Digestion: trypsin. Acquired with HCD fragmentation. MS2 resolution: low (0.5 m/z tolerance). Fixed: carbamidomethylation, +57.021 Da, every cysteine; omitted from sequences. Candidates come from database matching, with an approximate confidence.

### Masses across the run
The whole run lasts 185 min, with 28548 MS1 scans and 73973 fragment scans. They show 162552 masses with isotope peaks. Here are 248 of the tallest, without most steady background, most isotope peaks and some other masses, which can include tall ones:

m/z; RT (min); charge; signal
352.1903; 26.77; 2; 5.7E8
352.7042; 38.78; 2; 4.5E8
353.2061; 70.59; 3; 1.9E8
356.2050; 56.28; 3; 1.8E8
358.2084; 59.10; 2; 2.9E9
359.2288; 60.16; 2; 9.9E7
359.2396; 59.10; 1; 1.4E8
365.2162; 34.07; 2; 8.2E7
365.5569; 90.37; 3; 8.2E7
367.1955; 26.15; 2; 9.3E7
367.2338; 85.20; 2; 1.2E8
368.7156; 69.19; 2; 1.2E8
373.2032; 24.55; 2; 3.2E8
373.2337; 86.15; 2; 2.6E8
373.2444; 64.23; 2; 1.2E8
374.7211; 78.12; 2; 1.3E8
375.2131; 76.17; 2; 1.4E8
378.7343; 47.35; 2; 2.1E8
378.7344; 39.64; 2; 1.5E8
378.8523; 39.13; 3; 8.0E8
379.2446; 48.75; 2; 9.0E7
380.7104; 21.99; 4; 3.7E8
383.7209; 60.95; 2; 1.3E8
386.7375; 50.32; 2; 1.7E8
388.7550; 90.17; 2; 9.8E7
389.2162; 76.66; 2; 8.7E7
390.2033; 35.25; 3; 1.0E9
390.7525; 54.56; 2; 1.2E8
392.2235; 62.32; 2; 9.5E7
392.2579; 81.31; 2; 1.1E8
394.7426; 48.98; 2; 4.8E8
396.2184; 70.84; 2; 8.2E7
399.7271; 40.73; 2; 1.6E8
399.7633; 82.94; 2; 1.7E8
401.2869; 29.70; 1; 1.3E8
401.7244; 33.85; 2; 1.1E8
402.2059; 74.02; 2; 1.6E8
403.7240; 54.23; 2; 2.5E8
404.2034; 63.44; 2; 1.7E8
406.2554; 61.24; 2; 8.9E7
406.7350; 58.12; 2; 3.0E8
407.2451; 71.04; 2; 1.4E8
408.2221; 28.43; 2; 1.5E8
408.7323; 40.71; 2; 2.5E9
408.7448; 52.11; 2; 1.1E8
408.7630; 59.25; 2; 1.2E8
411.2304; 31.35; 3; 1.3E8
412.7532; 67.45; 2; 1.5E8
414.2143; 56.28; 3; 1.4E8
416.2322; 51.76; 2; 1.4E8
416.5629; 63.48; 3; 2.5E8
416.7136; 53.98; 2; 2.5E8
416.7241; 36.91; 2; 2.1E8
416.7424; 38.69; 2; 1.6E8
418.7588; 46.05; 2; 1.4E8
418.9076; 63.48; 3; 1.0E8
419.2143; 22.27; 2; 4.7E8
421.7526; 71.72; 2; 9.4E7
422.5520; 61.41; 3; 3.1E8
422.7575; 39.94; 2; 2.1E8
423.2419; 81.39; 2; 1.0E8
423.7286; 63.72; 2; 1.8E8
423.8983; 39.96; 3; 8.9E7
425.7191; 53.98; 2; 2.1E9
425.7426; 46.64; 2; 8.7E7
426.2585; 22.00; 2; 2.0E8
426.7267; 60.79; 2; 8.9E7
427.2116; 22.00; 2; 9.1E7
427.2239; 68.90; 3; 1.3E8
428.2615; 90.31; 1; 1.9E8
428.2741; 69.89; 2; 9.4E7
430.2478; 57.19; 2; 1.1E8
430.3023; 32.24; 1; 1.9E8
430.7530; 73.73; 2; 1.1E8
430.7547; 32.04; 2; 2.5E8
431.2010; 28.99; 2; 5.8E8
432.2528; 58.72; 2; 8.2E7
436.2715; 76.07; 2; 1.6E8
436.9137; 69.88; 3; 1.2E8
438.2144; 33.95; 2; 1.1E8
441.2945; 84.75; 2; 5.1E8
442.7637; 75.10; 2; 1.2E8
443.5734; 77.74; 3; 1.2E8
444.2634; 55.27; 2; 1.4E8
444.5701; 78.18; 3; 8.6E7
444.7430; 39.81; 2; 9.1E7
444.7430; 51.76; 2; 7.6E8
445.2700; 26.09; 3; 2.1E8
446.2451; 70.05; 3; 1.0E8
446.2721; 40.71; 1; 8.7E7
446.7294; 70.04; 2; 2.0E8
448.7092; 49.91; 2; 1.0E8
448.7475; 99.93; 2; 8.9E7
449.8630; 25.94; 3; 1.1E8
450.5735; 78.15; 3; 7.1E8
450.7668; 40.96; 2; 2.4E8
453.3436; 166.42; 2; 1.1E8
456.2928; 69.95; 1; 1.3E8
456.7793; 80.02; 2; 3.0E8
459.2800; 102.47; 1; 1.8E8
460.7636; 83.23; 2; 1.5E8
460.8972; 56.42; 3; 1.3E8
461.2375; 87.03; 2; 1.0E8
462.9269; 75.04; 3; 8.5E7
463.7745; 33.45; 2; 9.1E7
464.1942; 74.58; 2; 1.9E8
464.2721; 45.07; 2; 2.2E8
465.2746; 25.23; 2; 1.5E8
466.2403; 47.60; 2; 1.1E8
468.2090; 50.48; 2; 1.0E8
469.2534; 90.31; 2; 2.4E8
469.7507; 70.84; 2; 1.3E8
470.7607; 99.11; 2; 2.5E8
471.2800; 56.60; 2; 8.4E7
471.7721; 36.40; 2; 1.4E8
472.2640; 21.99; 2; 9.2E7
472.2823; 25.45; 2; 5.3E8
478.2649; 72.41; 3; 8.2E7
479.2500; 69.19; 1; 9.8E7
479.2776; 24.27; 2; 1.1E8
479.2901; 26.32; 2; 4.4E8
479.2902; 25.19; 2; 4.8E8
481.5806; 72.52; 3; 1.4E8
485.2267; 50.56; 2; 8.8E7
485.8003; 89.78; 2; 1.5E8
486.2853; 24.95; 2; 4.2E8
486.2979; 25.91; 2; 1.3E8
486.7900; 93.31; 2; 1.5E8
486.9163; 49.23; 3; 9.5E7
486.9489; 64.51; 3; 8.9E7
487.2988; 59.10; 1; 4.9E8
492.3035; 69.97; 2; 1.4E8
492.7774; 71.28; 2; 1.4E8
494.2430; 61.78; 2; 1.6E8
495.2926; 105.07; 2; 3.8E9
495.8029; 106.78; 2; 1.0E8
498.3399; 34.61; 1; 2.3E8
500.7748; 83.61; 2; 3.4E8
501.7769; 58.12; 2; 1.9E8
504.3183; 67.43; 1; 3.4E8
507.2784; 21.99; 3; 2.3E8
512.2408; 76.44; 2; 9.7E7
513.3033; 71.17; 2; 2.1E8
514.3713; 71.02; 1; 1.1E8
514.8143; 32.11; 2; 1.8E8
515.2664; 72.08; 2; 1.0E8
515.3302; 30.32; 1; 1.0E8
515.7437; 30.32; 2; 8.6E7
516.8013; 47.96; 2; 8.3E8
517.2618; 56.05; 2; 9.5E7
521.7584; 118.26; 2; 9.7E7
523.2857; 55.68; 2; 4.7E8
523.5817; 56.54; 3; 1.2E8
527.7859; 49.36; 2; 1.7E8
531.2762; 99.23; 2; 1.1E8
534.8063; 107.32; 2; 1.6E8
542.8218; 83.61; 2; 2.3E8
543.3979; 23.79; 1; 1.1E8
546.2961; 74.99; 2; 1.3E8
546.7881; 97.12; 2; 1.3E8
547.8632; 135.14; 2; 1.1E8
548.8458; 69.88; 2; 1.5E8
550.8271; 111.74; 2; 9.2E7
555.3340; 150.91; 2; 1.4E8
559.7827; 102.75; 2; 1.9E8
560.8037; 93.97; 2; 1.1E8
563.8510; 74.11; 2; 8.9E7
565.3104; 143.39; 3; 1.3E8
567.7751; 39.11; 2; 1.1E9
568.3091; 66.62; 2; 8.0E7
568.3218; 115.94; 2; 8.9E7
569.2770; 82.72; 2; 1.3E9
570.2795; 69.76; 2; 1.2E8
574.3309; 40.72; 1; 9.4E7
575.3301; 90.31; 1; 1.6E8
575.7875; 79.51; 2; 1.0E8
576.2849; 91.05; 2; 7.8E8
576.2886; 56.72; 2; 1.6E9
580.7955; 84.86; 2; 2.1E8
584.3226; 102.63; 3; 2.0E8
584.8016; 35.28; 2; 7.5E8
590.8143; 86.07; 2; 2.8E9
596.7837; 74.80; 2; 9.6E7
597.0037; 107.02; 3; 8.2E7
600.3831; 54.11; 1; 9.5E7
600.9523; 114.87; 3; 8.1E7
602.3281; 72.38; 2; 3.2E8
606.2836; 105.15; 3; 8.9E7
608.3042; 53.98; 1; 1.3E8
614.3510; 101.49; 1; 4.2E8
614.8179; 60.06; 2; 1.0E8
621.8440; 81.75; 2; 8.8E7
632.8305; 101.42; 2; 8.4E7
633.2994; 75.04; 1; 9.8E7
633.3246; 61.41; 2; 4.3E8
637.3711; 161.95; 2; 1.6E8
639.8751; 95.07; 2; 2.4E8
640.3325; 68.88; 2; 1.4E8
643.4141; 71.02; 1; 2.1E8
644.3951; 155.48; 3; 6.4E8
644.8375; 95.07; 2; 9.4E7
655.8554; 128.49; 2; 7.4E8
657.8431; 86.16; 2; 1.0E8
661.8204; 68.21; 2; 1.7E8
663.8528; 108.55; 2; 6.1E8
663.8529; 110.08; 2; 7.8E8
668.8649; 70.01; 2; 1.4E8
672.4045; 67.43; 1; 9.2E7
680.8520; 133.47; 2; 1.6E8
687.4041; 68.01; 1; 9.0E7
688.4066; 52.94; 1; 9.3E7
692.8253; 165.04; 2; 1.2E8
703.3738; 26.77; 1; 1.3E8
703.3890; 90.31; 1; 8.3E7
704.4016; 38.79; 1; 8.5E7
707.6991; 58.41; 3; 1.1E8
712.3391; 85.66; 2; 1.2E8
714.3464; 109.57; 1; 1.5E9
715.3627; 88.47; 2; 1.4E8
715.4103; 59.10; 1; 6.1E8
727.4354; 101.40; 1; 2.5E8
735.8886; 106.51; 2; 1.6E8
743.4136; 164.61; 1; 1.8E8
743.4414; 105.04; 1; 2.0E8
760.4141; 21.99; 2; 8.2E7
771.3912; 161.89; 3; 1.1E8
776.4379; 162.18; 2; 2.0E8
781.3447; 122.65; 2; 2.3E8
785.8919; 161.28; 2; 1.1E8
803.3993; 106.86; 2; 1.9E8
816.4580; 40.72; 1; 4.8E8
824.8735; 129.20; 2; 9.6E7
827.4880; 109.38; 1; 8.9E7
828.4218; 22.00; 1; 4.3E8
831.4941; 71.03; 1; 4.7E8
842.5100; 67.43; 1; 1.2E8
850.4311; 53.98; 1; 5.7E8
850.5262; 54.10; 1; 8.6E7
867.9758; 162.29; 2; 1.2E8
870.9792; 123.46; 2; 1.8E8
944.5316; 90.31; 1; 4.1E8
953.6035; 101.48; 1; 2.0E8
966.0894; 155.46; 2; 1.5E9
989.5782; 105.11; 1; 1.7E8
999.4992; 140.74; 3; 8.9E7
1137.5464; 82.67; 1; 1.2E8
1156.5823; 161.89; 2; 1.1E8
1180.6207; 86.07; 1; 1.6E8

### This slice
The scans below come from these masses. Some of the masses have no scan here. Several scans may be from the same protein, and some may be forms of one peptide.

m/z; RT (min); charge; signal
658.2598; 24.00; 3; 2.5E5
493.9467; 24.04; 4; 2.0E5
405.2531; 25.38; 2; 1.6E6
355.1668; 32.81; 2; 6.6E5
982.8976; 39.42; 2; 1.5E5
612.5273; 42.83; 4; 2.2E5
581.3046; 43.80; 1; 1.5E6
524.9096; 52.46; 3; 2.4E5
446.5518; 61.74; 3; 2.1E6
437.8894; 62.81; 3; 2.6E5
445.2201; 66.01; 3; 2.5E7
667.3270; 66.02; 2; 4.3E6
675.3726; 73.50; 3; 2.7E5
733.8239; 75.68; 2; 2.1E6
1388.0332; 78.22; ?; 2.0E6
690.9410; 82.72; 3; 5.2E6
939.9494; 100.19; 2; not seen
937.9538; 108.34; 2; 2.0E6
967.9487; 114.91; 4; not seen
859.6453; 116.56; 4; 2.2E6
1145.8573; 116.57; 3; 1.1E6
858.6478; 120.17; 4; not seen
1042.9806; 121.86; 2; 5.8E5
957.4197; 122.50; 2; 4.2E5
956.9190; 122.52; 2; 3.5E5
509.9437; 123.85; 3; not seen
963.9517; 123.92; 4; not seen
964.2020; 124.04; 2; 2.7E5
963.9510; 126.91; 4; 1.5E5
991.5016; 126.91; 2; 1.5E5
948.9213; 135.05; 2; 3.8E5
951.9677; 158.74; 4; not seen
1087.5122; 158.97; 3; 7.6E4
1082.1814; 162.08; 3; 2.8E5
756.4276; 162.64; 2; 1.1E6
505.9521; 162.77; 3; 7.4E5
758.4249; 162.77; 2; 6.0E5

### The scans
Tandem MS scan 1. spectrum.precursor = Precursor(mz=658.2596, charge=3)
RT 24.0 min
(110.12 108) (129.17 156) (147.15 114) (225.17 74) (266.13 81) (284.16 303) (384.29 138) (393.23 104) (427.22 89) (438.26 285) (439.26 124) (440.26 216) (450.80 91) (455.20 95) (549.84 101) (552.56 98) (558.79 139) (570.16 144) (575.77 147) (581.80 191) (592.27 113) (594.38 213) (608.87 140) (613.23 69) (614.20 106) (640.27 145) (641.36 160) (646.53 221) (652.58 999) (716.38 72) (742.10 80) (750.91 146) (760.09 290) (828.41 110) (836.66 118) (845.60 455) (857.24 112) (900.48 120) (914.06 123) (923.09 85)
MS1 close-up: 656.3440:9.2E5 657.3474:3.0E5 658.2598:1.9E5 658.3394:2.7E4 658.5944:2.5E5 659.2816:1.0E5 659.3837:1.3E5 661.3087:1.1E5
What each peak is: y(1) +K at 147.15, y(2) +H at 284.16, y(6)(2+) at 393.23, y(7) +D at 900.48, y(7)(2+) at 450.80, y(9)(2+) +SE at 558.79, y(12)(2+) +AED at 716.38, y(13)(2+) +S at 760.09, y(14)(2+) +H at 828.41, y(15)(3+) +S at 581.80, b(4) at 455.20, b(6) +SA at 613.23, b(7) +E at 742.10, b(8) +D at 857.24, b(15)(2+) at 845.60, b(16)(2+) +H at 914.06, y(1)-H2O at 129.17, y(2)-H2O at 266.13, precursor-H2O(3+) at 652.58, imm(H) at 110.12
Potential peptides:
  DDSHSAEDSEDEKEDHK - 0.99

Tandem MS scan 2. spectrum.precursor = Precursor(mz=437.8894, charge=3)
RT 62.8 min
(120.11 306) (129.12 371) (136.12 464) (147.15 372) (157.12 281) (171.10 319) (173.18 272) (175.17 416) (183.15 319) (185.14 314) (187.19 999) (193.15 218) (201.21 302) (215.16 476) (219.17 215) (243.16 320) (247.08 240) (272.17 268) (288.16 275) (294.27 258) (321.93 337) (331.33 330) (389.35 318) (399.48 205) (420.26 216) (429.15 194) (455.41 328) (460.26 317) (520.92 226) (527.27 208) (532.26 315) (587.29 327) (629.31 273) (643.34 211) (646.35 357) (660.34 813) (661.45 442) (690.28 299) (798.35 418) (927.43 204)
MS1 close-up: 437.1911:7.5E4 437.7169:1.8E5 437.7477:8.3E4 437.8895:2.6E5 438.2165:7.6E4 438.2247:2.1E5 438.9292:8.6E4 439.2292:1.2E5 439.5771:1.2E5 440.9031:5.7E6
What each peak is: y(1) +K at 147.15, y(4) +NHE at 527.27, y(6)(3+) +SI at 243.16, y(7) +A at 798.35, y(8) +E at 927.43, y(9)(2+) +I at 520.92, b(2) +DG at 173.18, b(3) +V at 272.17, b(4)(2+) +I at 193.15, y(1)-H2O at 129.12, y(7)(2+) or y(11)(3+) at 399.48
Potential peptides:
  DGVIEASINHEK - 0.80

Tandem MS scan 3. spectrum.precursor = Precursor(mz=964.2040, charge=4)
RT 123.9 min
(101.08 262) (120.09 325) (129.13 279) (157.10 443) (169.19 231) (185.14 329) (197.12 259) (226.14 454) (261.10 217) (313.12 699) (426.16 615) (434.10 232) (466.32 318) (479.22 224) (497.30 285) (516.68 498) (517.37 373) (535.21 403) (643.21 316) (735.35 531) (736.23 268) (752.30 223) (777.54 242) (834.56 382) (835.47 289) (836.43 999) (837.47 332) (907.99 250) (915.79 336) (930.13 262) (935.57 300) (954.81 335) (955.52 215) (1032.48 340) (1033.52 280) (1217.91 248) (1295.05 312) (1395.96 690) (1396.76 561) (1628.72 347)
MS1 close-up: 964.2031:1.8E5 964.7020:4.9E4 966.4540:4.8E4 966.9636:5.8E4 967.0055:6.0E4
What each peak is: y(4) at 434.10, y(5) +T at 535.21, y(7) +SL at 735.35, y(8) +T at 836.43, y(9) +V at 935.57, y(10) +P at 1032.48, y(10)(2+) at 516.68, y(25)(2+) at 1395.96, y(30)(2+) at 1628.72, b(2) +SP at 185.14, b(3) +Q at 313.12, b(4) +L at 426.16, b(5) +A at 497.30, b(8) +TPG at 752.30, b(5)-H2O at 479.22, a(2) or y(1)-H2O at 157.10, y(34)-H2O(3+) or y(34)-NH3(3+) at 1217.91, imm(F) at 120.09, y(7)+i at 736.23, y(8)+i at 837.47, y(10)+i at 1033.52
Potential peptides:
  SPQLATPGSSHPGEEECRN[+0.9840]GYSLMFSPVTSLTTASR isolated at M+1 - 0.85
  SPQLATPGSSHPGEEECRNGYSLMFSPVTSLTTASR isolated at M+2 - 0.05

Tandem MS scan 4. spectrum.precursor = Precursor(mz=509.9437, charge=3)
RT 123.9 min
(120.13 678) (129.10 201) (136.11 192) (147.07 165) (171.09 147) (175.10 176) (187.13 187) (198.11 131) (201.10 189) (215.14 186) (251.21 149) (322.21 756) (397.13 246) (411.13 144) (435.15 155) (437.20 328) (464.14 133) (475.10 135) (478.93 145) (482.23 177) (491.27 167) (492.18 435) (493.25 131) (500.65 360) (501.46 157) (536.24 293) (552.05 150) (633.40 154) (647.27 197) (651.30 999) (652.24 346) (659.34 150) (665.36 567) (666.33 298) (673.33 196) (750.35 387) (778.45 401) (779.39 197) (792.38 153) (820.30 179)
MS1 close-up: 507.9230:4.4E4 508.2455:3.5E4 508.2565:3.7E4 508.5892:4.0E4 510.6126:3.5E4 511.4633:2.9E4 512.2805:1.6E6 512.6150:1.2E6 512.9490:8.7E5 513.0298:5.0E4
What each peak is: y(1) +R at 175.10, y(3) +DF at 437.20, y(4) +V at 536.24, y(5) +D at 651.30, y(6) +V at 750.35, b(2) +LH at 251.21, b(4) +AL at 435.15, b(6) +TE at 665.36, b(7) +L at 778.45, y(2) or b(3) at 322.21, imm(F) at 120.13, y(5)+i at 652.24, b(6)+i at 666.33, b(7)+i at 779.39
Potential peptides:
  LHALTELVDVDFR - 0.99

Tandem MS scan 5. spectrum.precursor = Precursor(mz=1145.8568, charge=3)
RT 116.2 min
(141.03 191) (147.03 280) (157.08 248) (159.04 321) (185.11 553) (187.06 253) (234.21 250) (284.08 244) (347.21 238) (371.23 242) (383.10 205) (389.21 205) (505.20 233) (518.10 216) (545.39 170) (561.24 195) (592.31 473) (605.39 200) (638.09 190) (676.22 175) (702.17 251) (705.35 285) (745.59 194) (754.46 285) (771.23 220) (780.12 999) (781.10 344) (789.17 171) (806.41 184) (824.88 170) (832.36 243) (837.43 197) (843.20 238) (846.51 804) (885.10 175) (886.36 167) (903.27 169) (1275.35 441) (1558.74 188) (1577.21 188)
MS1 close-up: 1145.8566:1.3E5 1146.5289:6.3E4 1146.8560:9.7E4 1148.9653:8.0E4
What each peak is: y(1) +K at 147.03, y(2) +S at 234.21, y(3) +L at 347.21, y(5) +SA at 505.20, y(6) +S at 592.31, y(7) +L at 705.35, y(8) +T at 806.41, y(16) at 1558.74, y(16)(2+) at 780.12, y(17)(2+) +D at 837.43, y(22)(3+) at 745.59, y(30)(2+) at 1577.21, b(2) +GE at 187.06, b(3) +P at 284.08, b(4) +S at 371.23, a(2) at 159.04, y(11)(2+) or b(10)(2+) at 545.39
Potential peptides:
  GEPSPTW[+3.9949]ESNITEKDSDPADGEGPETLSSALSK - 0.30

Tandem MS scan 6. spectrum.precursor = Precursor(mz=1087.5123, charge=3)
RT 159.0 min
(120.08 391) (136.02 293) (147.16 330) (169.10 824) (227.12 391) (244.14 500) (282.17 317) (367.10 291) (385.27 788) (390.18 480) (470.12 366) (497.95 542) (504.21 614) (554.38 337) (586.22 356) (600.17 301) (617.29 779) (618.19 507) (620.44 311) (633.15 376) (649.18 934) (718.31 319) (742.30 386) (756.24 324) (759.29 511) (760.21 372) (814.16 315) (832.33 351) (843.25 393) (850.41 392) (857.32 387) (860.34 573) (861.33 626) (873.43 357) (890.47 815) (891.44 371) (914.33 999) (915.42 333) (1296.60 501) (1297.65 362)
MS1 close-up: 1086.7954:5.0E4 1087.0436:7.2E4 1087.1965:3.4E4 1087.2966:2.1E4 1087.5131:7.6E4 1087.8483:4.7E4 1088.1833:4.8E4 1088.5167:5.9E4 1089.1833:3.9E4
What each peak is: y(4) at 586.22, y(6) +GL at 756.24, y(7) +T at 857.32, y(8) +G at 914.33, y(12) at 1296.60, b(2) +NE at 244.14, b(4) +PE at 470.12, b(5) +Y at 633.15, b(7)-NH3 at 843.25, b(7) or b(15)(2+) at 860.34, imm(F) at 120.08, imm(Y) at 136.02, y(8)+i at 915.42, y(12)+i at 1297.65
Potential peptides:
  NEPEYNISQPGTEIFNMPAITGTGLM[+15.9949]TYR - 0.90

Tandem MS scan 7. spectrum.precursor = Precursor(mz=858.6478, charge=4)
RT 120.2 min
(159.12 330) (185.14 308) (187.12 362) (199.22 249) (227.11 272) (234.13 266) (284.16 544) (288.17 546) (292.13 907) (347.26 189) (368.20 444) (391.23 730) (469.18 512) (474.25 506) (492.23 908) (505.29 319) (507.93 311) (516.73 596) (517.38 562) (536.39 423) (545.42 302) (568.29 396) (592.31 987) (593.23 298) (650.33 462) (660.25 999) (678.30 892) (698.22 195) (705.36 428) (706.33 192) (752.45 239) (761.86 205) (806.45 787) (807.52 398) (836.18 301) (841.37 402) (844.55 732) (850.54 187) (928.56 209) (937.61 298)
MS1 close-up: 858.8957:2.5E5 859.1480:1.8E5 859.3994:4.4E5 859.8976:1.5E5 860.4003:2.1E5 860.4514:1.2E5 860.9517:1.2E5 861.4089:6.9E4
What each peak is: y(2) +SK at 234.13, y(3) +L at 347.26, y(5) +SA at 505.29, y(6) +S at 592.31, y(7) +L at 705.36, y(8) +T at 806.45, y(10)(2+) +PE at 516.73, y(11)(2+) +G at 545.42, b(2) +GE at 187.12, b(3) +P at 284.16, b(17)(2+) at 937.61, b(17)-H2O(2+) at 928.56, imm(W) at 159.12, y(6)+i at 593.23, y(7)+i at 706.33, y(8)+i at 807.52
Potential peptides:
  GEPSPTWESNITEKDSDPADGEGPETLSSALSK - 0.90

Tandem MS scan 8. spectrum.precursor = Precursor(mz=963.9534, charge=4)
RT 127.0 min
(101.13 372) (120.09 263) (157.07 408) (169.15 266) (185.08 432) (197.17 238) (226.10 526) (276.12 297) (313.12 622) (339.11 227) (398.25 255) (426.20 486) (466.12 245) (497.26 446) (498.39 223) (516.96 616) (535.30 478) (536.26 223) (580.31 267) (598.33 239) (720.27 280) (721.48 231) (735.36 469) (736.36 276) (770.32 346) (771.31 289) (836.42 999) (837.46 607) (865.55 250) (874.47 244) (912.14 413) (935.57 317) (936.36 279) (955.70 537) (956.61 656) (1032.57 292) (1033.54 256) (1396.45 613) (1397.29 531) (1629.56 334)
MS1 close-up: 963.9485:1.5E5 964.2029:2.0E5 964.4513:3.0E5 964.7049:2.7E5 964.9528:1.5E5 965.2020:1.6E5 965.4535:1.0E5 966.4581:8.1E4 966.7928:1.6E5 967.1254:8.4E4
What each peak is: y(5) at 535.30, y(7) +SL at 735.36, y(8) +T at 836.42, y(9) +V at 935.57, y(10) +P at 1032.57, y(10)(2+) at 516.96, b(2) +SP at 185.08, b(3) +Q at 313.12, b(4) +L at 426.20, b(5) +A at 497.26, b(6) +T at 598.33, b(25)(3+) at 912.14, b(6)-H2O at 580.31, a(4) at 398.25, a(2) or y(1)-H2O at 157.07, imm(F) at 120.09, y(5)+i at 536.26, y(7)+i at 736.36, y(8)+i at 837.46
Potential peptides:
  SPQLATPGSSHPGEEECRN[+0.9840]GYSLMFSPVTSLTTASR - 0.50
  SPQLATPGSSHPGEEECRNGYSLMFSPVTSLTTASR isolated at M+1 - 0.35

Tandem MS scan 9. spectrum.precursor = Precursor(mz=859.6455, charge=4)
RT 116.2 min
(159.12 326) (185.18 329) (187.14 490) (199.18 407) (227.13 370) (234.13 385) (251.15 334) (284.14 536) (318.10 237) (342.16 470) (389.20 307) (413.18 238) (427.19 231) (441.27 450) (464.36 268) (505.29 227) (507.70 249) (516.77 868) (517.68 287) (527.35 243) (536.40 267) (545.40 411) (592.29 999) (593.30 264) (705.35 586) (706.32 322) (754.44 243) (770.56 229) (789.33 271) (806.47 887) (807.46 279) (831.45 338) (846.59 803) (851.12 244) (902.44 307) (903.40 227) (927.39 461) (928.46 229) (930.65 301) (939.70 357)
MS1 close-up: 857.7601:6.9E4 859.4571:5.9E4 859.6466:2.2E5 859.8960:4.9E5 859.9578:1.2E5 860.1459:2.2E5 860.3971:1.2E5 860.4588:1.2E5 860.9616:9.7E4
What each peak is: y(2) +SK at 234.13, y(5) +SAL at 505.29, y(6) +S at 592.29, y(7) +L at 705.35, y(8) +T at 806.47, y(10)(2+) +PE at 516.77, b(2) +GE at 187.14, b(3) +P at 284.14, b(17)(2+) at 939.70, a(2) at 159.12, y(11)(2+) or b(10)(2+) at 545.40, y(6)+i at 593.30, y(7)+i at 706.32, y(8)+i at 807.46
Potential peptides:
  GEPSPTW[+3.9949]ESNITEKDSDPADGEGPETLSSALSK - 0.30

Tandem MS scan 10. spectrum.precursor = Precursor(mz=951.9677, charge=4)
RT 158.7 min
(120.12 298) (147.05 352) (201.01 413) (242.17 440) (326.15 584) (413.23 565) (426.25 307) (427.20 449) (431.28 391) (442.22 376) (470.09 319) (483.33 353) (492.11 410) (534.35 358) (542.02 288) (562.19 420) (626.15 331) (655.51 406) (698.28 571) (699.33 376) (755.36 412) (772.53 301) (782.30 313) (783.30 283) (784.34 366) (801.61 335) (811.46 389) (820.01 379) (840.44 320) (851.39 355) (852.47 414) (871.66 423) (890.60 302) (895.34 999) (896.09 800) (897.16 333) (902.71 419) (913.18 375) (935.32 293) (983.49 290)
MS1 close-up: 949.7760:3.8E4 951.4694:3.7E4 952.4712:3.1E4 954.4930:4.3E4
What each peak is: y(7) at 698.28, y(8) +L at 811.46, y(17)(2+) at 896.09, b(2) +LQ at 242.17, b(4) +DI at 470.09, b(9) at 983.49
Potential peptides:
  LQDISELLATGAGLSESEAEPDGDHN[+0.9840]ITELPQAVAGR - 0.30
  LQDISELLATGAGLSESEAEPDGDHNITELPQAVAGR isolated at M+1 - 0.10

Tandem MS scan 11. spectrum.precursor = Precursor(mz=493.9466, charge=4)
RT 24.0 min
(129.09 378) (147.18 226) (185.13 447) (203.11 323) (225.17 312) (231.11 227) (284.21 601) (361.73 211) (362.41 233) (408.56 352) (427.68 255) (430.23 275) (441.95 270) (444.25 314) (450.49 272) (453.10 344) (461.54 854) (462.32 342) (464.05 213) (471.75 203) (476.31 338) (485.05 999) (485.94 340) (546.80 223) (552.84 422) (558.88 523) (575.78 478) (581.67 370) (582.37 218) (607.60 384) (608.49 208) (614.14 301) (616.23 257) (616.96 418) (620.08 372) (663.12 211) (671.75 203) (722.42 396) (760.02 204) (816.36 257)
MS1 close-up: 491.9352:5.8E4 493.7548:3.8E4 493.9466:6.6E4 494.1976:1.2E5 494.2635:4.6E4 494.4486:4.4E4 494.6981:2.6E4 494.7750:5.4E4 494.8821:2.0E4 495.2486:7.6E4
Same neutral mass as scan 1, in a different charge state and at about the same time. Recurring here: scan 1's y(1), y(2), y(9)(2+), y(13)(2+) and y(15)(3+).
What each peak is: y(1) +K at 147.18, y(2) +H at 284.21, y(9)(2+) at 558.88, y(10)(2+) +D at 616.23, y(13)(2+) +SAE at 760.02, y(14)(3+) +H at 552.84, y(15)(3+) +S at 581.67, y(16)(3+) +D at 620.08, b(2) +DD at 231.11, y(1)-H2O at 129.09, y(11)-H2O(2+) at 671.75, a(2) at 203.11
Potential peptides:
  DDSHSAEDSEDEKEDHK - 0.99

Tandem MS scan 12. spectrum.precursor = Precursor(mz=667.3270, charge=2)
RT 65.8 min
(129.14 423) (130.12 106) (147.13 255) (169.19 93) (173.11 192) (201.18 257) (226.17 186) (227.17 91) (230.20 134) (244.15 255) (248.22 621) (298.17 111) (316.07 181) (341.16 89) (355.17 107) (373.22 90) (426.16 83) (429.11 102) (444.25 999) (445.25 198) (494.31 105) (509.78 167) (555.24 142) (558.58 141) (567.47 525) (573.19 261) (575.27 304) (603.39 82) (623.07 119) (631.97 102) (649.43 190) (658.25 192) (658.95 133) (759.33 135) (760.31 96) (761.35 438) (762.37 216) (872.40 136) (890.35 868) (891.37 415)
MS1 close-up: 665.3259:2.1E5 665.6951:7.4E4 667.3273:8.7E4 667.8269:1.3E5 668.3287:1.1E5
What each peak is: y(1) +K at 147.13, y(2) +T at 248.22, y(4) +PV at 444.25, y(5) +M at 575.27, y(6) +W at 761.35, y(8)(2+) +KE at 509.78, y(9)(2+) +D at 567.47, y(10)(2+) +E at 631.97, b(2) +AE at 201.18, b(3) +D at 316.07, b(5) +KE at 573.19, b(6) +W at 759.33, b(8)(2+) +MP at 494.31, y(1)-H2O at 129.14, y(2)-H2O at 230.20, b(3)-H2O at 298.17, b(4)-H2O at 426.16, b(5)-H2O at 555.24, a(2) at 173.11, y(7)-H2O or b(7)-H2O at 872.40, y(7) or b(7) at 890.35, precursor-H2O(2+) at 658.25, y(4)+i at 445.25, y(6)+i at 762.37
Potential peptides:
  AEDKEWMPVTK - 0.99

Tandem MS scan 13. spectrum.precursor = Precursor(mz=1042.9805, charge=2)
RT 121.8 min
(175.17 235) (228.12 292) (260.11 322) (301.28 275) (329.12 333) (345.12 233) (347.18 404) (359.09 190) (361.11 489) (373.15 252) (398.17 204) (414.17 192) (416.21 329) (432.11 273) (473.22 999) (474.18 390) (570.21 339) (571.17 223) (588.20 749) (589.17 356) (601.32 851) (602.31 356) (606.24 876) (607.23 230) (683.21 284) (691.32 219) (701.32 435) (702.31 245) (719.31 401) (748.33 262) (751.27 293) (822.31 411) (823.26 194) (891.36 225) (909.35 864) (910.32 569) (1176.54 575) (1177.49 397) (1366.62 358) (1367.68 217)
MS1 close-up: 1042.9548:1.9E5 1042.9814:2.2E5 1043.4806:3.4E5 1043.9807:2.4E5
What each peak is: y(3) +SPR at 359.09, y(4) +N at 473.22, y(5) +D at 588.20, y(6) +Y at 751.27, y(7) +A at 822.31, y(11) at 1176.54, y(12) +W[+3.9949] at 1366.62, b(4) at 347.18, b(7) +SGD at 606.24, b(8) +I at 719.31, y(5)-H2O at 570.21, b(3)-H2O at 228.12, b(4)-H2O at 329.12, b(5)-H2O at 416.21, b(8)-H2O at 701.32, a(8) at 691.32, y(1) or b(2) at 175.17, b(9)-H2O or y(8)-H2O at 891.36, y(8) or b(9) at 909.35, y(4)+i at 474.18, y(5)+i at 589.17, b(7)+i at 607.23, b(8)-H2O+i at 702.31, y(7)+i at 823.26, y(11)+i at 1177.49, y(12)+i at 1367.68
Potential peptides:
  SSATSGDIW[+3.9949]PGLSAYDNSPR - 0.90

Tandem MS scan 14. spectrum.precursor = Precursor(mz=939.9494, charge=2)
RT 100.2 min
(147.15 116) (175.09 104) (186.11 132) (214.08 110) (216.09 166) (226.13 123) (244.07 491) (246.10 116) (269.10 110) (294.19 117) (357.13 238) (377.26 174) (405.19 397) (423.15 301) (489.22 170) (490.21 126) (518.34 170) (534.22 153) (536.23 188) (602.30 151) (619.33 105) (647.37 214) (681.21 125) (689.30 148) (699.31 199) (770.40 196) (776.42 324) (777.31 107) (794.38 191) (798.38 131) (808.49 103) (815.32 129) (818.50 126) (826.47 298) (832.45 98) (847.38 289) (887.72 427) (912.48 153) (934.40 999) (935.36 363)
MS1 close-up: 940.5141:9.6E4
What each peak is: y(1) +R at 175.09, y(2) +A at 246.10, y(4) +NE at 489.22, y(5) +I at 602.30, y(6) +S at 689.30, y(7) +S at 776.42, y(8) +A at 847.38, y(9) +S at 934.40, y(11)(2+) +W[+3.9949]I at 619.33, y(15)(2+) at 818.50, b(2) +NE at 244.07, b(3) +I at 357.13, b(7) at 832.45, b(2)-H2O at 226.13, b(7)-NH3 at 815.32, a(2) at 216.09, y(7)+i at 777.31, y(9)+i at 935.36
Potential peptides:
  NEINGNW[+3.9949]ISASSINEAR - 0.85

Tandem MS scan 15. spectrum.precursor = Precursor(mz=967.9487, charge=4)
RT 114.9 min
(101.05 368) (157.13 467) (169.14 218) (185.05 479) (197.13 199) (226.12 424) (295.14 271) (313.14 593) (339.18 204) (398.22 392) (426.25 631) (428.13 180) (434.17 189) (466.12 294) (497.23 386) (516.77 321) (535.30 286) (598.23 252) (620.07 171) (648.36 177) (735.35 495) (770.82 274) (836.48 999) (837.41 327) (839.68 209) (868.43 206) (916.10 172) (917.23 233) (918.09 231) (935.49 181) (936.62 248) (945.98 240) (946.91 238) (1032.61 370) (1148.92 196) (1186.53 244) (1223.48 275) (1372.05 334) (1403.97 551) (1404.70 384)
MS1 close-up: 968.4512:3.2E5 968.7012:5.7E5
What each peak is: y(4) at 434.17, y(5) +T at 535.30, y(6) +L at 648.36, y(7) +S at 735.35, y(8) +T at 836.48, y(9) +V at 935.49, y(10) +P at 1032.61, y(10)(2+) at 516.77, y(25)(2+) at 1403.97, y(32)(3+) at 1148.92, y(33)(3+) +L at 1186.53, b(2) +SP at 185.05, b(3) +Q at 313.14, b(4) +L at 426.25, b(5) +A at 497.23, b(6) +T at 598.23, b(24)(3+) at 868.43, b(3)-H2O at 295.14, a(4) at 398.22, a(2) or y(1)-H2O at 157.13, y(8)+i at 837.41
Potential peptides:
  SPQLATPGSSHPGEEECRN[+0.9840]GYSLM[+15.9949]FSPVTSLTTASR - 0.70

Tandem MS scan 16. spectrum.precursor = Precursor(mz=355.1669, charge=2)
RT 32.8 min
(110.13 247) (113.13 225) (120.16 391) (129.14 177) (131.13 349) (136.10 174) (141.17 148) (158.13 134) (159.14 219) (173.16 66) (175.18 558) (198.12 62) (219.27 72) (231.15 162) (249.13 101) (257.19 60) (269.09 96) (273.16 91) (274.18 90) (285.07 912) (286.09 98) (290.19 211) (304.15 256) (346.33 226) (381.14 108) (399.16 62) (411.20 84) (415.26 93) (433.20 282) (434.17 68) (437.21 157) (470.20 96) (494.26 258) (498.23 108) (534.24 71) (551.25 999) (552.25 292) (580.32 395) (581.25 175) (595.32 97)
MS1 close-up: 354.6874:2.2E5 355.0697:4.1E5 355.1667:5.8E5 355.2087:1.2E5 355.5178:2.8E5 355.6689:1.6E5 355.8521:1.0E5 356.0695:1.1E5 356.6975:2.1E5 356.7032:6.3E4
What each peak is: y(1) +R at 175.18, y(2) +D at 290.19, y(3) +F at 437.21, y(4) +G at 494.26, y(5) +G at 551.25, b(2) +GT at 159.14, b(4) +GG at 273.16, y(1)-NH3 at 158.13, y(5)-NH3 at 534.24, b(2)-H2O at 141.17, b(3)-H2O at 198.12, a(2) at 131.13, precursor-H2O(2+) at 346.33, imm(F) at 120.16, y(5)+i at 552.25
Potential peptides:
  GTGGFDR - 0.99

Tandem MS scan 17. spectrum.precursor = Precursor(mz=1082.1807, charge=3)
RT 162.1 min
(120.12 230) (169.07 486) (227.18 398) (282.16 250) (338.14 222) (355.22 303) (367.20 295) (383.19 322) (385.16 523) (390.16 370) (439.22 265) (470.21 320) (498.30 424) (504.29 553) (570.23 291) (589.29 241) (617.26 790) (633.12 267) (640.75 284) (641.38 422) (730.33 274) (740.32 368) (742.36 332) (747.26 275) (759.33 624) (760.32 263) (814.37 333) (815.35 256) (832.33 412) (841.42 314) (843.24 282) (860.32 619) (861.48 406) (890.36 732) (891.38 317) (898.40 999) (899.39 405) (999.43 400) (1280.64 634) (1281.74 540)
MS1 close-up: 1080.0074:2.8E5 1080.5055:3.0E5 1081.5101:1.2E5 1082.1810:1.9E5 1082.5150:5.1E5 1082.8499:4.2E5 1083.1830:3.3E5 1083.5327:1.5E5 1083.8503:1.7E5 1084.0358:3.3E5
Against scan 6, this peptide measures about 15.99 Da lighter. The peaks in common include scan 6's b(4) and b(5). Shifted by that mass: scan 6's y(4) to 570.23, y(6) to 740.32, y(7) to 841.42, y(8) to 898.40, y(12) to 1280.64.
What each peak is: y(2) +YR at 338.14, y(3) +T at 439.22, y(4) +M at 570.23, y(6) +GL at 740.32, y(7) +T at 841.42, y(8) +G at 898.40, y(9) +T at 999.43, y(12) +PAI at 1280.64, y(12)(2+) at 640.75, b(4) at 470.21, b(5) +Y at 633.12, b(6) +N at 747.26, b(7)-NH3 at 843.24, b(13)(2+) or b(6)-NH3 at 730.33, b(7) or b(15)(2+) at 860.32, imm(F) at 120.12, y(8)+i at 899.39
Potential peptides:
  NEPEYNISQPGTEIFNMPAITGTGLMTYR - 0.90

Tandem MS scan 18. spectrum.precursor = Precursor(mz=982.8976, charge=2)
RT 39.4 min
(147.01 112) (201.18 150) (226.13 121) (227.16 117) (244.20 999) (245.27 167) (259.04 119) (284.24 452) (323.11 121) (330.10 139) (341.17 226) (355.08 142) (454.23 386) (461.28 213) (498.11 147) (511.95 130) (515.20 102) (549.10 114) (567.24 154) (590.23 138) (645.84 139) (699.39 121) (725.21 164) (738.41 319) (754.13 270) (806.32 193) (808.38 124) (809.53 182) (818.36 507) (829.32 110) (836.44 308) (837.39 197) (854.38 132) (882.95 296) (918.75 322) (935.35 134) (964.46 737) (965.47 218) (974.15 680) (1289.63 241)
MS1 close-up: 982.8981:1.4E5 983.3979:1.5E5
What each peak is: y(1) +K at 147.01, y(2) +P at 244.20, y(4) +GC at 461.28, y(5) +E at 590.23, y(7) +SE at 806.32, y(8) +E at 935.35, y(11) +PEK at 1289.63, y(13)(2+) +GC at 754.13, y(14)(2+) +E at 818.36, y(15)(2+) +E at 882.95, y(16)(2+) +A at 918.75, b(2) +EA at 201.18, b(3) +E at 330.10, y(2)-H2O at 226.13, y(14)-H2O(2+) at 809.53, b(5)-H2O at 498.11, precursor-H2O(2+) at 974.15
Potential peptides:
  EAEEGCPEKESEEGCPK - 0.99

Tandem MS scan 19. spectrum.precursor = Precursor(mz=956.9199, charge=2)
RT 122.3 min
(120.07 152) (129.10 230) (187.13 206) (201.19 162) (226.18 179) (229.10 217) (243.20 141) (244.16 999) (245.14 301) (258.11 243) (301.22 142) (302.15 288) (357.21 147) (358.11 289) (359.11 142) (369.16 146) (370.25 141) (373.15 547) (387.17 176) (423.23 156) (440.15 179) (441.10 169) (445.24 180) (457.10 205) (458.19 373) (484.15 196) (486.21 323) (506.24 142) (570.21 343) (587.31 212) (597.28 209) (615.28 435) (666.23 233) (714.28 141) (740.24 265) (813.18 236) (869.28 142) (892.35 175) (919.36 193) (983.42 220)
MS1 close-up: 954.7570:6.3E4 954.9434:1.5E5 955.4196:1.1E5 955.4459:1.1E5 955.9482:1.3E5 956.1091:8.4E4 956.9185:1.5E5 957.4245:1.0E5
What each peak is: y(2) +PK at 244.16, y(4) +FD at 506.24, y(5) +C at 666.23, y(6) +M[+15.9949] at 813.18, y(8) +GL at 983.42, b(2) +AG at 129.10, b(3) +E at 258.11, b(4) +D at 373.15, b(5) +L at 486.21, b(6) +E at 615.28, b(7) +V at 714.28, y(2)-H2O at 226.18, b(6)-H2O at 597.28, a(5) at 458.19, a(6) at 587.31, imm(F) at 120.07
Potential peptides:
  AGEDLEVSEGLM[+15.9949]CFDPK - 0.99

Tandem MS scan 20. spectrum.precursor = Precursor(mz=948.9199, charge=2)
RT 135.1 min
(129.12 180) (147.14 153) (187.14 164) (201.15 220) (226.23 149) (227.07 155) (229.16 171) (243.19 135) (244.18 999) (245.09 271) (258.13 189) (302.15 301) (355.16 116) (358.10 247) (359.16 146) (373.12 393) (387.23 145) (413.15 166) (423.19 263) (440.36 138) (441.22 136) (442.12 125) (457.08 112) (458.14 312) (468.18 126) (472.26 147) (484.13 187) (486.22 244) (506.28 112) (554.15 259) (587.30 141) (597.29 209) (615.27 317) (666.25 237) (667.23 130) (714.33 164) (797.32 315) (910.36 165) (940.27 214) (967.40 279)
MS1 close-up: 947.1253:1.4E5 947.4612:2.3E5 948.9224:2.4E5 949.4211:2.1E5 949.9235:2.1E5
Against scan 19, this peptide measures about 16.00 Da lighter. The peaks in common include scan 19's b(3), b(4), b(5), b(6), b(7), y(2), y(4) and y(5). Moved by the same mass: that scan's y(6) to 797.32, y(8) to 967.40.
What each peak is: y(1) +K at 147.14, y(2) +P at 244.18, y(3) +D at 359.16, y(4) +F at 506.28, y(5) +C at 666.25, y(6) +M at 797.32, y(7) +L at 910.36, y(8) +G at 967.40, y(8)(2+) at 484.13, b(2) +AG at 129.12, b(3) +E at 258.13, b(4) +D at 373.12, b(5) +L at 486.22, b(6) +E at 615.27, b(7) +V at 714.33, y(2)-H2O at 226.23, y(2)-NH3 at 227.07, b(4)-H2O at 355.16, b(5)-H2O at 468.18, b(6)-H2O at 597.29, a(5) at 458.14, a(6) at 587.30, y(5)+i at 667.23
Potential peptides:
  AGEDLEVSEGLMCFDPK - 0.99

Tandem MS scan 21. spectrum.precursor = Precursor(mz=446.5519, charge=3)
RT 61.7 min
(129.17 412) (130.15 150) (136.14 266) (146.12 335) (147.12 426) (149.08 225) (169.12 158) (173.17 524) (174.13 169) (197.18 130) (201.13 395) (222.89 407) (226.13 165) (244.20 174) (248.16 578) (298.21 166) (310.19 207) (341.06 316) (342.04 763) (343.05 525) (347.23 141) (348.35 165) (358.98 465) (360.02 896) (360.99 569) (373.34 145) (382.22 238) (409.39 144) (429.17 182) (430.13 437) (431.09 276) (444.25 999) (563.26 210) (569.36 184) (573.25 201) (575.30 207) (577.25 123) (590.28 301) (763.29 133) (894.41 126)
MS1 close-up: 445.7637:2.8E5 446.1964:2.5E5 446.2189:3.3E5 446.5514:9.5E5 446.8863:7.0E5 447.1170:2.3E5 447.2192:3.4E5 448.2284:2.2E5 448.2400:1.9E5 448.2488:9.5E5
Against scan 12, the neutral mass is about 3.99 Da heavier. Recurring here: scan 12's b(2), b(5), y(1), y(2) and y(5). Shifted by that mass, divided by the ion's charge: scan 12's b(6) to 763.29, y(9)(2+) to 569.36.
What each peak is: y(1) +K at 147.12, y(2) +T at 248.16, y(3) +V at 347.23, y(5) +MP at 575.30, y(9)(2+) at 569.36, b(2) +AE at 201.13, b(5) +DKE at 573.25, b(6) +W[+3.9949] at 763.29, b(6)(2+) at 382.22, y(1)-H2O at 129.17, b(6)-H2O(2+) at 373.34, a(2) at 173.17, b(4)(2+) or y(4)(2+) at 222.89, y(4) or b(4) at 444.25, y(7) or b(7) at 894.41
Potential peptides:
  AEDKEW[+3.9949]MPVTK - 0.60

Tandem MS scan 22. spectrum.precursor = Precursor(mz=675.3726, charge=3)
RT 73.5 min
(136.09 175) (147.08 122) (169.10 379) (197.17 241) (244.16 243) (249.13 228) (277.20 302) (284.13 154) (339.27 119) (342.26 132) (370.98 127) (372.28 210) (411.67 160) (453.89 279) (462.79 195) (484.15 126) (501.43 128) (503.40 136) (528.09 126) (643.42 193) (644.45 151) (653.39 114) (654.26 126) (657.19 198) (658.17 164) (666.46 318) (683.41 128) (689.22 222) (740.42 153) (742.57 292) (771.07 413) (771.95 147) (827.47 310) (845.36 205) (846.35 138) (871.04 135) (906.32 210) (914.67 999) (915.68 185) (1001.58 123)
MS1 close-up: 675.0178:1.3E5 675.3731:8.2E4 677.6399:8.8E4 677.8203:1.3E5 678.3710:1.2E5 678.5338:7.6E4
What each peak is: y(1) +K at 147.08, y(2) +P at 244.16, y(3) +K at 372.28, y(6) +PTI at 683.41, y(6)(2+) at 342.26, y(7) +G at 740.42, y(7)(2+) at 370.98, y(8) +S at 827.47, y(10) +SS at 1001.58, y(10)(2+) at 501.43, y(15)(2+) at 742.57, y(16)(2+) +G at 771.07, y(18)(2+) +SL at 871.04, b(2) +PV at 197.17, b(3) +S at 284.13, b(5) +SL at 484.15, b(10)(2+) at 462.79, y(6)-NH3 at 666.46, b(10)-H2O(2+) at 453.89, b(11)-H2O(2+) at 503.40, a(2) at 169.10, y(19)(2+) or y(9) at 914.67
Potential peptides:
  PVSSLGPGQTVSSSGPTIKPK - 0.99

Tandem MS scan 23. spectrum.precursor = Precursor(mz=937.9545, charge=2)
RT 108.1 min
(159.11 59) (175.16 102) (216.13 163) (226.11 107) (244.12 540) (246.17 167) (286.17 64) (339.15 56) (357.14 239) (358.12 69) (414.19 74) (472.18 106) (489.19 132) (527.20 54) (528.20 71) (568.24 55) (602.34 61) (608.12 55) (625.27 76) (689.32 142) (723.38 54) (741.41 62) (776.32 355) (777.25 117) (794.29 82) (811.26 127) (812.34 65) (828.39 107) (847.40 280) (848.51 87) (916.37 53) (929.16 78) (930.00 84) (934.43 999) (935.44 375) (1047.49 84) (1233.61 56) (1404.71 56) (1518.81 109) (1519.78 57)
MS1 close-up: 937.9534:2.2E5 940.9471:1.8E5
Against scan 14, the neutral mass is about 3.99 Da lighter. Recurring here: that scan's y(1), y(2), y(4), y(5), y(6), y(7), y(8) and y(9). Shifted by that mass: scan 14's b(7) to 828.39.
What each peak is: y(1) +R at 175.16, y(2) +A at 246.17, y(4) +NE at 489.19, y(5) +I at 602.34, y(6) +S at 689.32, y(7) +S at 776.32, y(8) +A at 847.40, y(9) +S at 934.43, y(10) +I at 1047.49, y(11) +W at 1233.61, y(13) +GN at 1404.71, y(14) +N at 1518.81, b(2) +NE at 244.12, b(3) +I at 357.14, b(5) +NG at 528.20, b(7) +NW at 828.39, y(4)-NH3 at 472.18, y(9)-H2O at 916.37, b(2)-H2O at 226.11, b(3)-H2O at 339.15, b(6)-NH3 at 625.27, b(7)-NH3 at 811.26, a(2) at 216.13, precursor-H2O(2+) at 929.16, imm(W) at 159.11, y(7)+i at 777.25, b(7)-NH3+i at 812.34, y(8)+i at 848.51, y(9)+i at 935.44, y(14)+i at 1519.78
Potential peptides:
  NEINGNWISASSINEAR - 0.99

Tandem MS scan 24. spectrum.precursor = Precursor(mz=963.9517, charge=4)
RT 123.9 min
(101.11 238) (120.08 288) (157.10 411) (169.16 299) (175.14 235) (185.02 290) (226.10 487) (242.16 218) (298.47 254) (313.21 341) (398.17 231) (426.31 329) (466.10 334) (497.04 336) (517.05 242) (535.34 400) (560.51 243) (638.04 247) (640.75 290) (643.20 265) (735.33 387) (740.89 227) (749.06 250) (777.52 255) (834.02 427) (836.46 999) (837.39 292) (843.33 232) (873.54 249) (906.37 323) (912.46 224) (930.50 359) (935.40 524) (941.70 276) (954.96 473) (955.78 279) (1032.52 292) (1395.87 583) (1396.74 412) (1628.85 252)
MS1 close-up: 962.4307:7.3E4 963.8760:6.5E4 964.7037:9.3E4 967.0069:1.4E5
What each peak is: y(1) +R at 175.14, y(5) at 535.34, y(7) +SL at 735.33, y(8) +T at 836.46, y(9) +V at 935.40, y(10) +P at 1032.52, y(11)(2+) +S at 560.51, y(25)(2+) at 1395.87, b(2) +SP at 185.02, b(3) +Q at 313.21, b(4) +L at 426.31, b(5) +A at 497.04, b(25)(3+) at 912.46, a(4) at 398.17, a(2) or y(1)-H2O at 157.10, y(10)(2+) or y(5)-H2O at 517.05, imm(F) at 120.08, y(8)+i at 837.39
Potential peptides:
  SPQLATPGSSHPGEEECRN[+0.9840]GYSLMFSPVTSLTTASR - 0.70

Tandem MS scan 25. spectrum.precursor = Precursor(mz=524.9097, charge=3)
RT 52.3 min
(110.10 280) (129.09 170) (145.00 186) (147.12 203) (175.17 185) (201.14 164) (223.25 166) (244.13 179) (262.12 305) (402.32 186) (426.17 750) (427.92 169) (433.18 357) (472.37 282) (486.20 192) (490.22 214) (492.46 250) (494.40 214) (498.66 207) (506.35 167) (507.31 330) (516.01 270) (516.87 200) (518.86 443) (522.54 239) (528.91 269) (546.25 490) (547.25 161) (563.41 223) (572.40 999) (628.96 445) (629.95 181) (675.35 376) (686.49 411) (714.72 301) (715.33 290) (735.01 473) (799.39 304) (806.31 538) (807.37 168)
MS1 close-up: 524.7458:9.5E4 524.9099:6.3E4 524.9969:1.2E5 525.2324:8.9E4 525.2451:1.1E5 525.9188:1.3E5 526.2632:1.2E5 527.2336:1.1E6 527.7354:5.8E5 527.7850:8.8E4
What each peak is: y(1) +K at 147.12, y(4) +SPA at 402.32, y(8)(2+) at 427.92, y(10)(2+) +SD at 528.91, y(11)(2+) +S at 572.40, y(12)(2+) +I at 628.96, y(13)(2+) +D at 686.49, y(14)(2+) +G at 714.72, b(2) +GS at 145.00, b(9) at 806.31, y(1)-H2O at 129.09, y(2)-NH3 at 201.14, y(11)-H2O(2+) at 563.41, precursor-H2O(3+) at 518.86, imm(H) at 110.10, b(9)+i at 807.37
Potential peptides:
  GSGDISSDSIDHSPAK - 0.99

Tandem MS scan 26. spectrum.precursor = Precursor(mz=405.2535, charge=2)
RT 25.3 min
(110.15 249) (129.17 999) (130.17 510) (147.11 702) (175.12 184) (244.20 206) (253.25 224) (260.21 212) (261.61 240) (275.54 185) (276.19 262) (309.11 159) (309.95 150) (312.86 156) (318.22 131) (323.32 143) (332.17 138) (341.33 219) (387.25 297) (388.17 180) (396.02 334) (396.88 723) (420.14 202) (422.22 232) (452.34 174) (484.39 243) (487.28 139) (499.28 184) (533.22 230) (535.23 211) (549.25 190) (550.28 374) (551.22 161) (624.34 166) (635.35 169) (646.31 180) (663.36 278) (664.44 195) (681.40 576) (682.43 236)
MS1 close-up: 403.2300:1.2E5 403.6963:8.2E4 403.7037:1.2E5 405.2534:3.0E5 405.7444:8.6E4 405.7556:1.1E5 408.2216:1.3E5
What each peak is: y(1) +K at 147.11, y(2) +L at 260.21, y(4) +NL at 487.28, y(4)(2+) at 244.20, y(5) +H at 624.34, y(5)(2+) at 312.86, y(6) +G at 681.40, y(6)(2+) at 341.33, b(5) at 550.28, b(6) +L at 663.36, y(1)-H2O at 129.17, b(4)-NH3 at 420.14, b(5)-NH3 at 533.22, b(6)-NH3 at 646.31, a(6) at 635.35, precursor-H2O(2+) at 396.02, imm(H) at 110.15, b(5)+i at 551.22, y(6)+i at 682.43
Potential peptides:
  KGHNLLK - 0.99

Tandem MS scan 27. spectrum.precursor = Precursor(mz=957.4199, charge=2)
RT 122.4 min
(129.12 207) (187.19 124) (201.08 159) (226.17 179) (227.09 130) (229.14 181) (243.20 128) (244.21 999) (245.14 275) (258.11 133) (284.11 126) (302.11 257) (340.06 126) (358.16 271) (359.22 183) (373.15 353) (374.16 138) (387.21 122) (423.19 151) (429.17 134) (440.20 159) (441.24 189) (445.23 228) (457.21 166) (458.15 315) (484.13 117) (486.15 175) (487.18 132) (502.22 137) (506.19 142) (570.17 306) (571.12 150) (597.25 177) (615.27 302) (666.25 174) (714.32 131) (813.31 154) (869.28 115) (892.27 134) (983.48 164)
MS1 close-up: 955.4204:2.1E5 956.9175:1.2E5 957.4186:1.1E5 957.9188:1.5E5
What each peak is: y(2) +PK at 244.21, y(3) +D at 359.22, y(4) +F at 506.19, y(5) +C at 666.25, y(6) +M[+15.9949] at 813.31, y(8) +GL at 983.48, b(2) +AG at 129.12, b(3) +E at 258.11, b(4) +D at 373.15, b(5) +L at 486.15, b(6) +E at 615.27, b(7) +V at 714.32, y(2)-H2O at 226.17, b(6)-H2O at 597.25, a(5) at 458.15
Potential peptides:
  AGEDLEVSEGLM[+15.9949]CFDPK isolated at M+1 - 0.99

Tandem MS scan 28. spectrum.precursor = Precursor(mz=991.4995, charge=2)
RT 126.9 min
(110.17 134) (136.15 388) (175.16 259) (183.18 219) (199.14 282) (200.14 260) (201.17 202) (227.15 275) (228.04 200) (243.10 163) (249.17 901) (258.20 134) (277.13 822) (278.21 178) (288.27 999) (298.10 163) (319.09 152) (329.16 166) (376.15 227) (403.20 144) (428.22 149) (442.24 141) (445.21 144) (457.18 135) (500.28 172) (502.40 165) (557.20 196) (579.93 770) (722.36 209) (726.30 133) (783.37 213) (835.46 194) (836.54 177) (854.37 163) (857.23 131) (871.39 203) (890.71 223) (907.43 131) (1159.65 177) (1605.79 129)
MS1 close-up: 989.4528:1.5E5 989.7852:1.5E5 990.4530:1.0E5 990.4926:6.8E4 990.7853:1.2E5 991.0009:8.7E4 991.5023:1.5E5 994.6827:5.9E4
What each peak is: y(1) +R at 175.16, y(2) +I at 288.27, y(3) +D at 403.20, y(4) +V at 502.40, y(6) +GY at 722.36, y(7) +L at 835.46, y(10)(2+) +PPE at 579.93, y(15) at 1605.79, b(2) +YI at 277.13, b(3) +V at 376.15, b(4)-H2O at 445.21, a(2) at 249.17
Potential peptides:
  YIVSSGSEPPELGYVDIR isolated at M+1 - 0.99

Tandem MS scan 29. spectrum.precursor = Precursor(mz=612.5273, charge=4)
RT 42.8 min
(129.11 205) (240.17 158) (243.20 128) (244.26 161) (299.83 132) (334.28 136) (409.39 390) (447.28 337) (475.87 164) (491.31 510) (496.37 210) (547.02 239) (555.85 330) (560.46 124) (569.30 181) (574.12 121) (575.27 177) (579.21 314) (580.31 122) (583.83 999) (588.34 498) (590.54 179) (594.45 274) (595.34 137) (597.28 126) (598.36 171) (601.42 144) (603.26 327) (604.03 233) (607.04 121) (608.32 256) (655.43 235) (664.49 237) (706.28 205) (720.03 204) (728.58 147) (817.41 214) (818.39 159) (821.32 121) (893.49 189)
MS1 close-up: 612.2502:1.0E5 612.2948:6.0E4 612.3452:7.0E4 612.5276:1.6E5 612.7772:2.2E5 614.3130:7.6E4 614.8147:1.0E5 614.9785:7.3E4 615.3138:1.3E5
What each peak is: none made
Potential peptides: unassigned

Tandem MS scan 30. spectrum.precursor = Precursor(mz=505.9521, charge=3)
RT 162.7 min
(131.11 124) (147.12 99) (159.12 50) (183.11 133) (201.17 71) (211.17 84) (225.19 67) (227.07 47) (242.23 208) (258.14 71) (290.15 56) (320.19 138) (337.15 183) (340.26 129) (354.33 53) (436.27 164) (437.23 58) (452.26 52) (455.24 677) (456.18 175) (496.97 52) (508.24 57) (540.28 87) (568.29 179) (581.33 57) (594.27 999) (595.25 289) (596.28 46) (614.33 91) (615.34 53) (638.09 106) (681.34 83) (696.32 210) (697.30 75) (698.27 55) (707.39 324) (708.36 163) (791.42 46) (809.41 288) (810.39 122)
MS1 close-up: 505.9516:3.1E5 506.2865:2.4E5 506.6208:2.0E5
What each peak is: y(1) +K at 147.12, y(2) +W[+3.9949] at 337.15, y(3) +V at 436.27, y(5) +SA at 594.27, y(6) +I at 707.39, y(6)(2+) at 354.33, y(11)(2+) at 638.09, b(2) +IQ at 242.23, b(4) +PL at 452.26, b(5) +E at 581.33, b(6) +D at 696.32, b(7) +I at 809.41, y(2)-NH3 at 320.19, b(2)-NH3 at 225.19, b(7)-H2O at 791.42, y(3)+i at 437.23, y(5)+i at 595.25, b(6)+i at 697.30, y(6)+i at 708.36, b(7)+i at 810.39
Potential peptides:
  IQPLEDIISAVW[+3.9949]K - 0.90

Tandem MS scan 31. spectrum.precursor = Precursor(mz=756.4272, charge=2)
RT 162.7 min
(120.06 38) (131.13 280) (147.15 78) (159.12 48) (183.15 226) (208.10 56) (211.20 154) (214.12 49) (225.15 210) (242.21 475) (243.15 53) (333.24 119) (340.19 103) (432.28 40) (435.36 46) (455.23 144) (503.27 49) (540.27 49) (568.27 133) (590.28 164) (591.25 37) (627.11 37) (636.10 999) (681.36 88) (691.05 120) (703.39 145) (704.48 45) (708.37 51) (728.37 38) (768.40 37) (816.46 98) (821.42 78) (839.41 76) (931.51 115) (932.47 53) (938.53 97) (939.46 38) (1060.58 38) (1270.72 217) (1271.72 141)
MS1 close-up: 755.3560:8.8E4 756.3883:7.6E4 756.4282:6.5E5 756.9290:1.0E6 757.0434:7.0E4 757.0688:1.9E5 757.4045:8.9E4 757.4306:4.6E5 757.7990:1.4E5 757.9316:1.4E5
Compared with scan 30, this peptide measures about 3.99 Da lighter. Recurring here: scan 30's b(2) and y(1). Moved by the same mass, divided by the ion's charge: that scan's y(2) to 333.24, y(3) to 432.28, y(5) to 590.28, y(6) to 703.39, y(11)(2+) to 636.10.
What each peak is: y(1) +K at 147.15, y(2) +W at 333.24, y(3) +V at 432.28, y(4) +A at 503.27, y(5) +S at 590.28, y(6) +I at 703.39, y(7) +I at 816.46, y(8) +D at 931.51, y(9) +E at 1060.58, y(11) +PL at 1270.72, y(11)(2+) at 636.10, b(2) +IQ at 242.21, y(12)-H2O(2+) at 691.05, b(2)-NH3 at 225.15, b(4)-NH3 at 435.36, a(2) at 214.12, imm(W) at 159.12, y(5)+i at 591.25, y(6)+i at 704.48, y(8)+i at 932.47, y(11)+i at 1271.72
Potential peptides:
  IQPLEDIISAVWK - 0.99

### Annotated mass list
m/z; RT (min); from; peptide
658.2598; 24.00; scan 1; DDSHSAEDSEDEKEDHK
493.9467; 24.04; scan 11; DDSHSAEDSEDEKEDHK
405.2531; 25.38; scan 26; KGHNLLK
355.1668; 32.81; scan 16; GTGGFDR
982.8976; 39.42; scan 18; EAEEGCPEKESEEGCPK
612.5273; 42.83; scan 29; unknown
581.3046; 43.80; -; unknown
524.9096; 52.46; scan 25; GSGDISSDSIDHSPAK
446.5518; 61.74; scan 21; AEDKEW[+3.9949]MPVTK (uncertain)
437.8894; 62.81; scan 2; DGVIEASINHEK (uncertain)
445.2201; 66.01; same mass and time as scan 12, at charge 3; AEDKEWMPVTK
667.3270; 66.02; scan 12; AEDKEWMPVTK
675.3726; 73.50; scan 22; PVSSLGPGQTVSSSGPTIKPK
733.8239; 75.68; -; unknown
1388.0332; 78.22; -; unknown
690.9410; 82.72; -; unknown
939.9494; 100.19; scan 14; NEINGNW[+3.9949]ISASSINEAR
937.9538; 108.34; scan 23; NEINGNWISASSINEAR
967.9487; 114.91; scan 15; SPQLATPGSSHPGEEECRN[+0.9840]GYSLM[+15.9949]FSPVTSLTTASR (uncertain)
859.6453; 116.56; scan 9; GEPSPTW[+3.9949]ESNITEKDSDPADGEGPETLSSALSK (only a guess)
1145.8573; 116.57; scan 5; GEPSPTW[+3.9949]ESNITEKDSDPADGEGPETLSSALSK (only a guess)
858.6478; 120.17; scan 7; GEPSPTWESNITEKDSDPADGEGPETLSSALSK
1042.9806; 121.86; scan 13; SSATSGDIW[+3.9949]PGLSAYDNSPR
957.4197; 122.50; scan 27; AGEDLEVSEGLM[+15.9949]CFDPK isolated at M+1
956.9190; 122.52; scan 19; AGEDLEVSEGLM[+15.9949]CFDPK
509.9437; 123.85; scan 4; LHALTELVDVDFR
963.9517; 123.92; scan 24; SPQLATPGSSHPGEEECRN[+0.9840]GYSLMFSPVTSLTTASR (uncertain)
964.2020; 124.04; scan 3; SPQLATPGSSHPGEEECRN[+0.9840]GYSLMFSPVTSLTTASR isolated at M+1
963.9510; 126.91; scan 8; SPQLATPGSSHPGEEECRN[+0.9840]GYSLMFSPVTSLTTASR (modification uncertain)
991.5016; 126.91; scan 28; YIVSSGSEPPELGYVDIR isolated at M+1
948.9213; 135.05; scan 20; AGEDLEVSEGLMCFDPK
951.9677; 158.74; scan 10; LQDISELLATGAGLSESEAEPDGDHN[+0.9840]ITELPQAVAGR (only a guess)
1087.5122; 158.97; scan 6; NEPEYNISQPGTEIFNMPAITGTGLM[+15.9949]TYR
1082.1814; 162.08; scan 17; NEPEYNISQPGTEIFNMPAITGTGLMTYR
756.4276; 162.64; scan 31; IQPLEDIISAVWK
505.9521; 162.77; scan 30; IQPLEDIISAVW[+3.9949]K
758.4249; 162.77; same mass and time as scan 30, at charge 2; IQPLEDIISAVW[+3.9949]K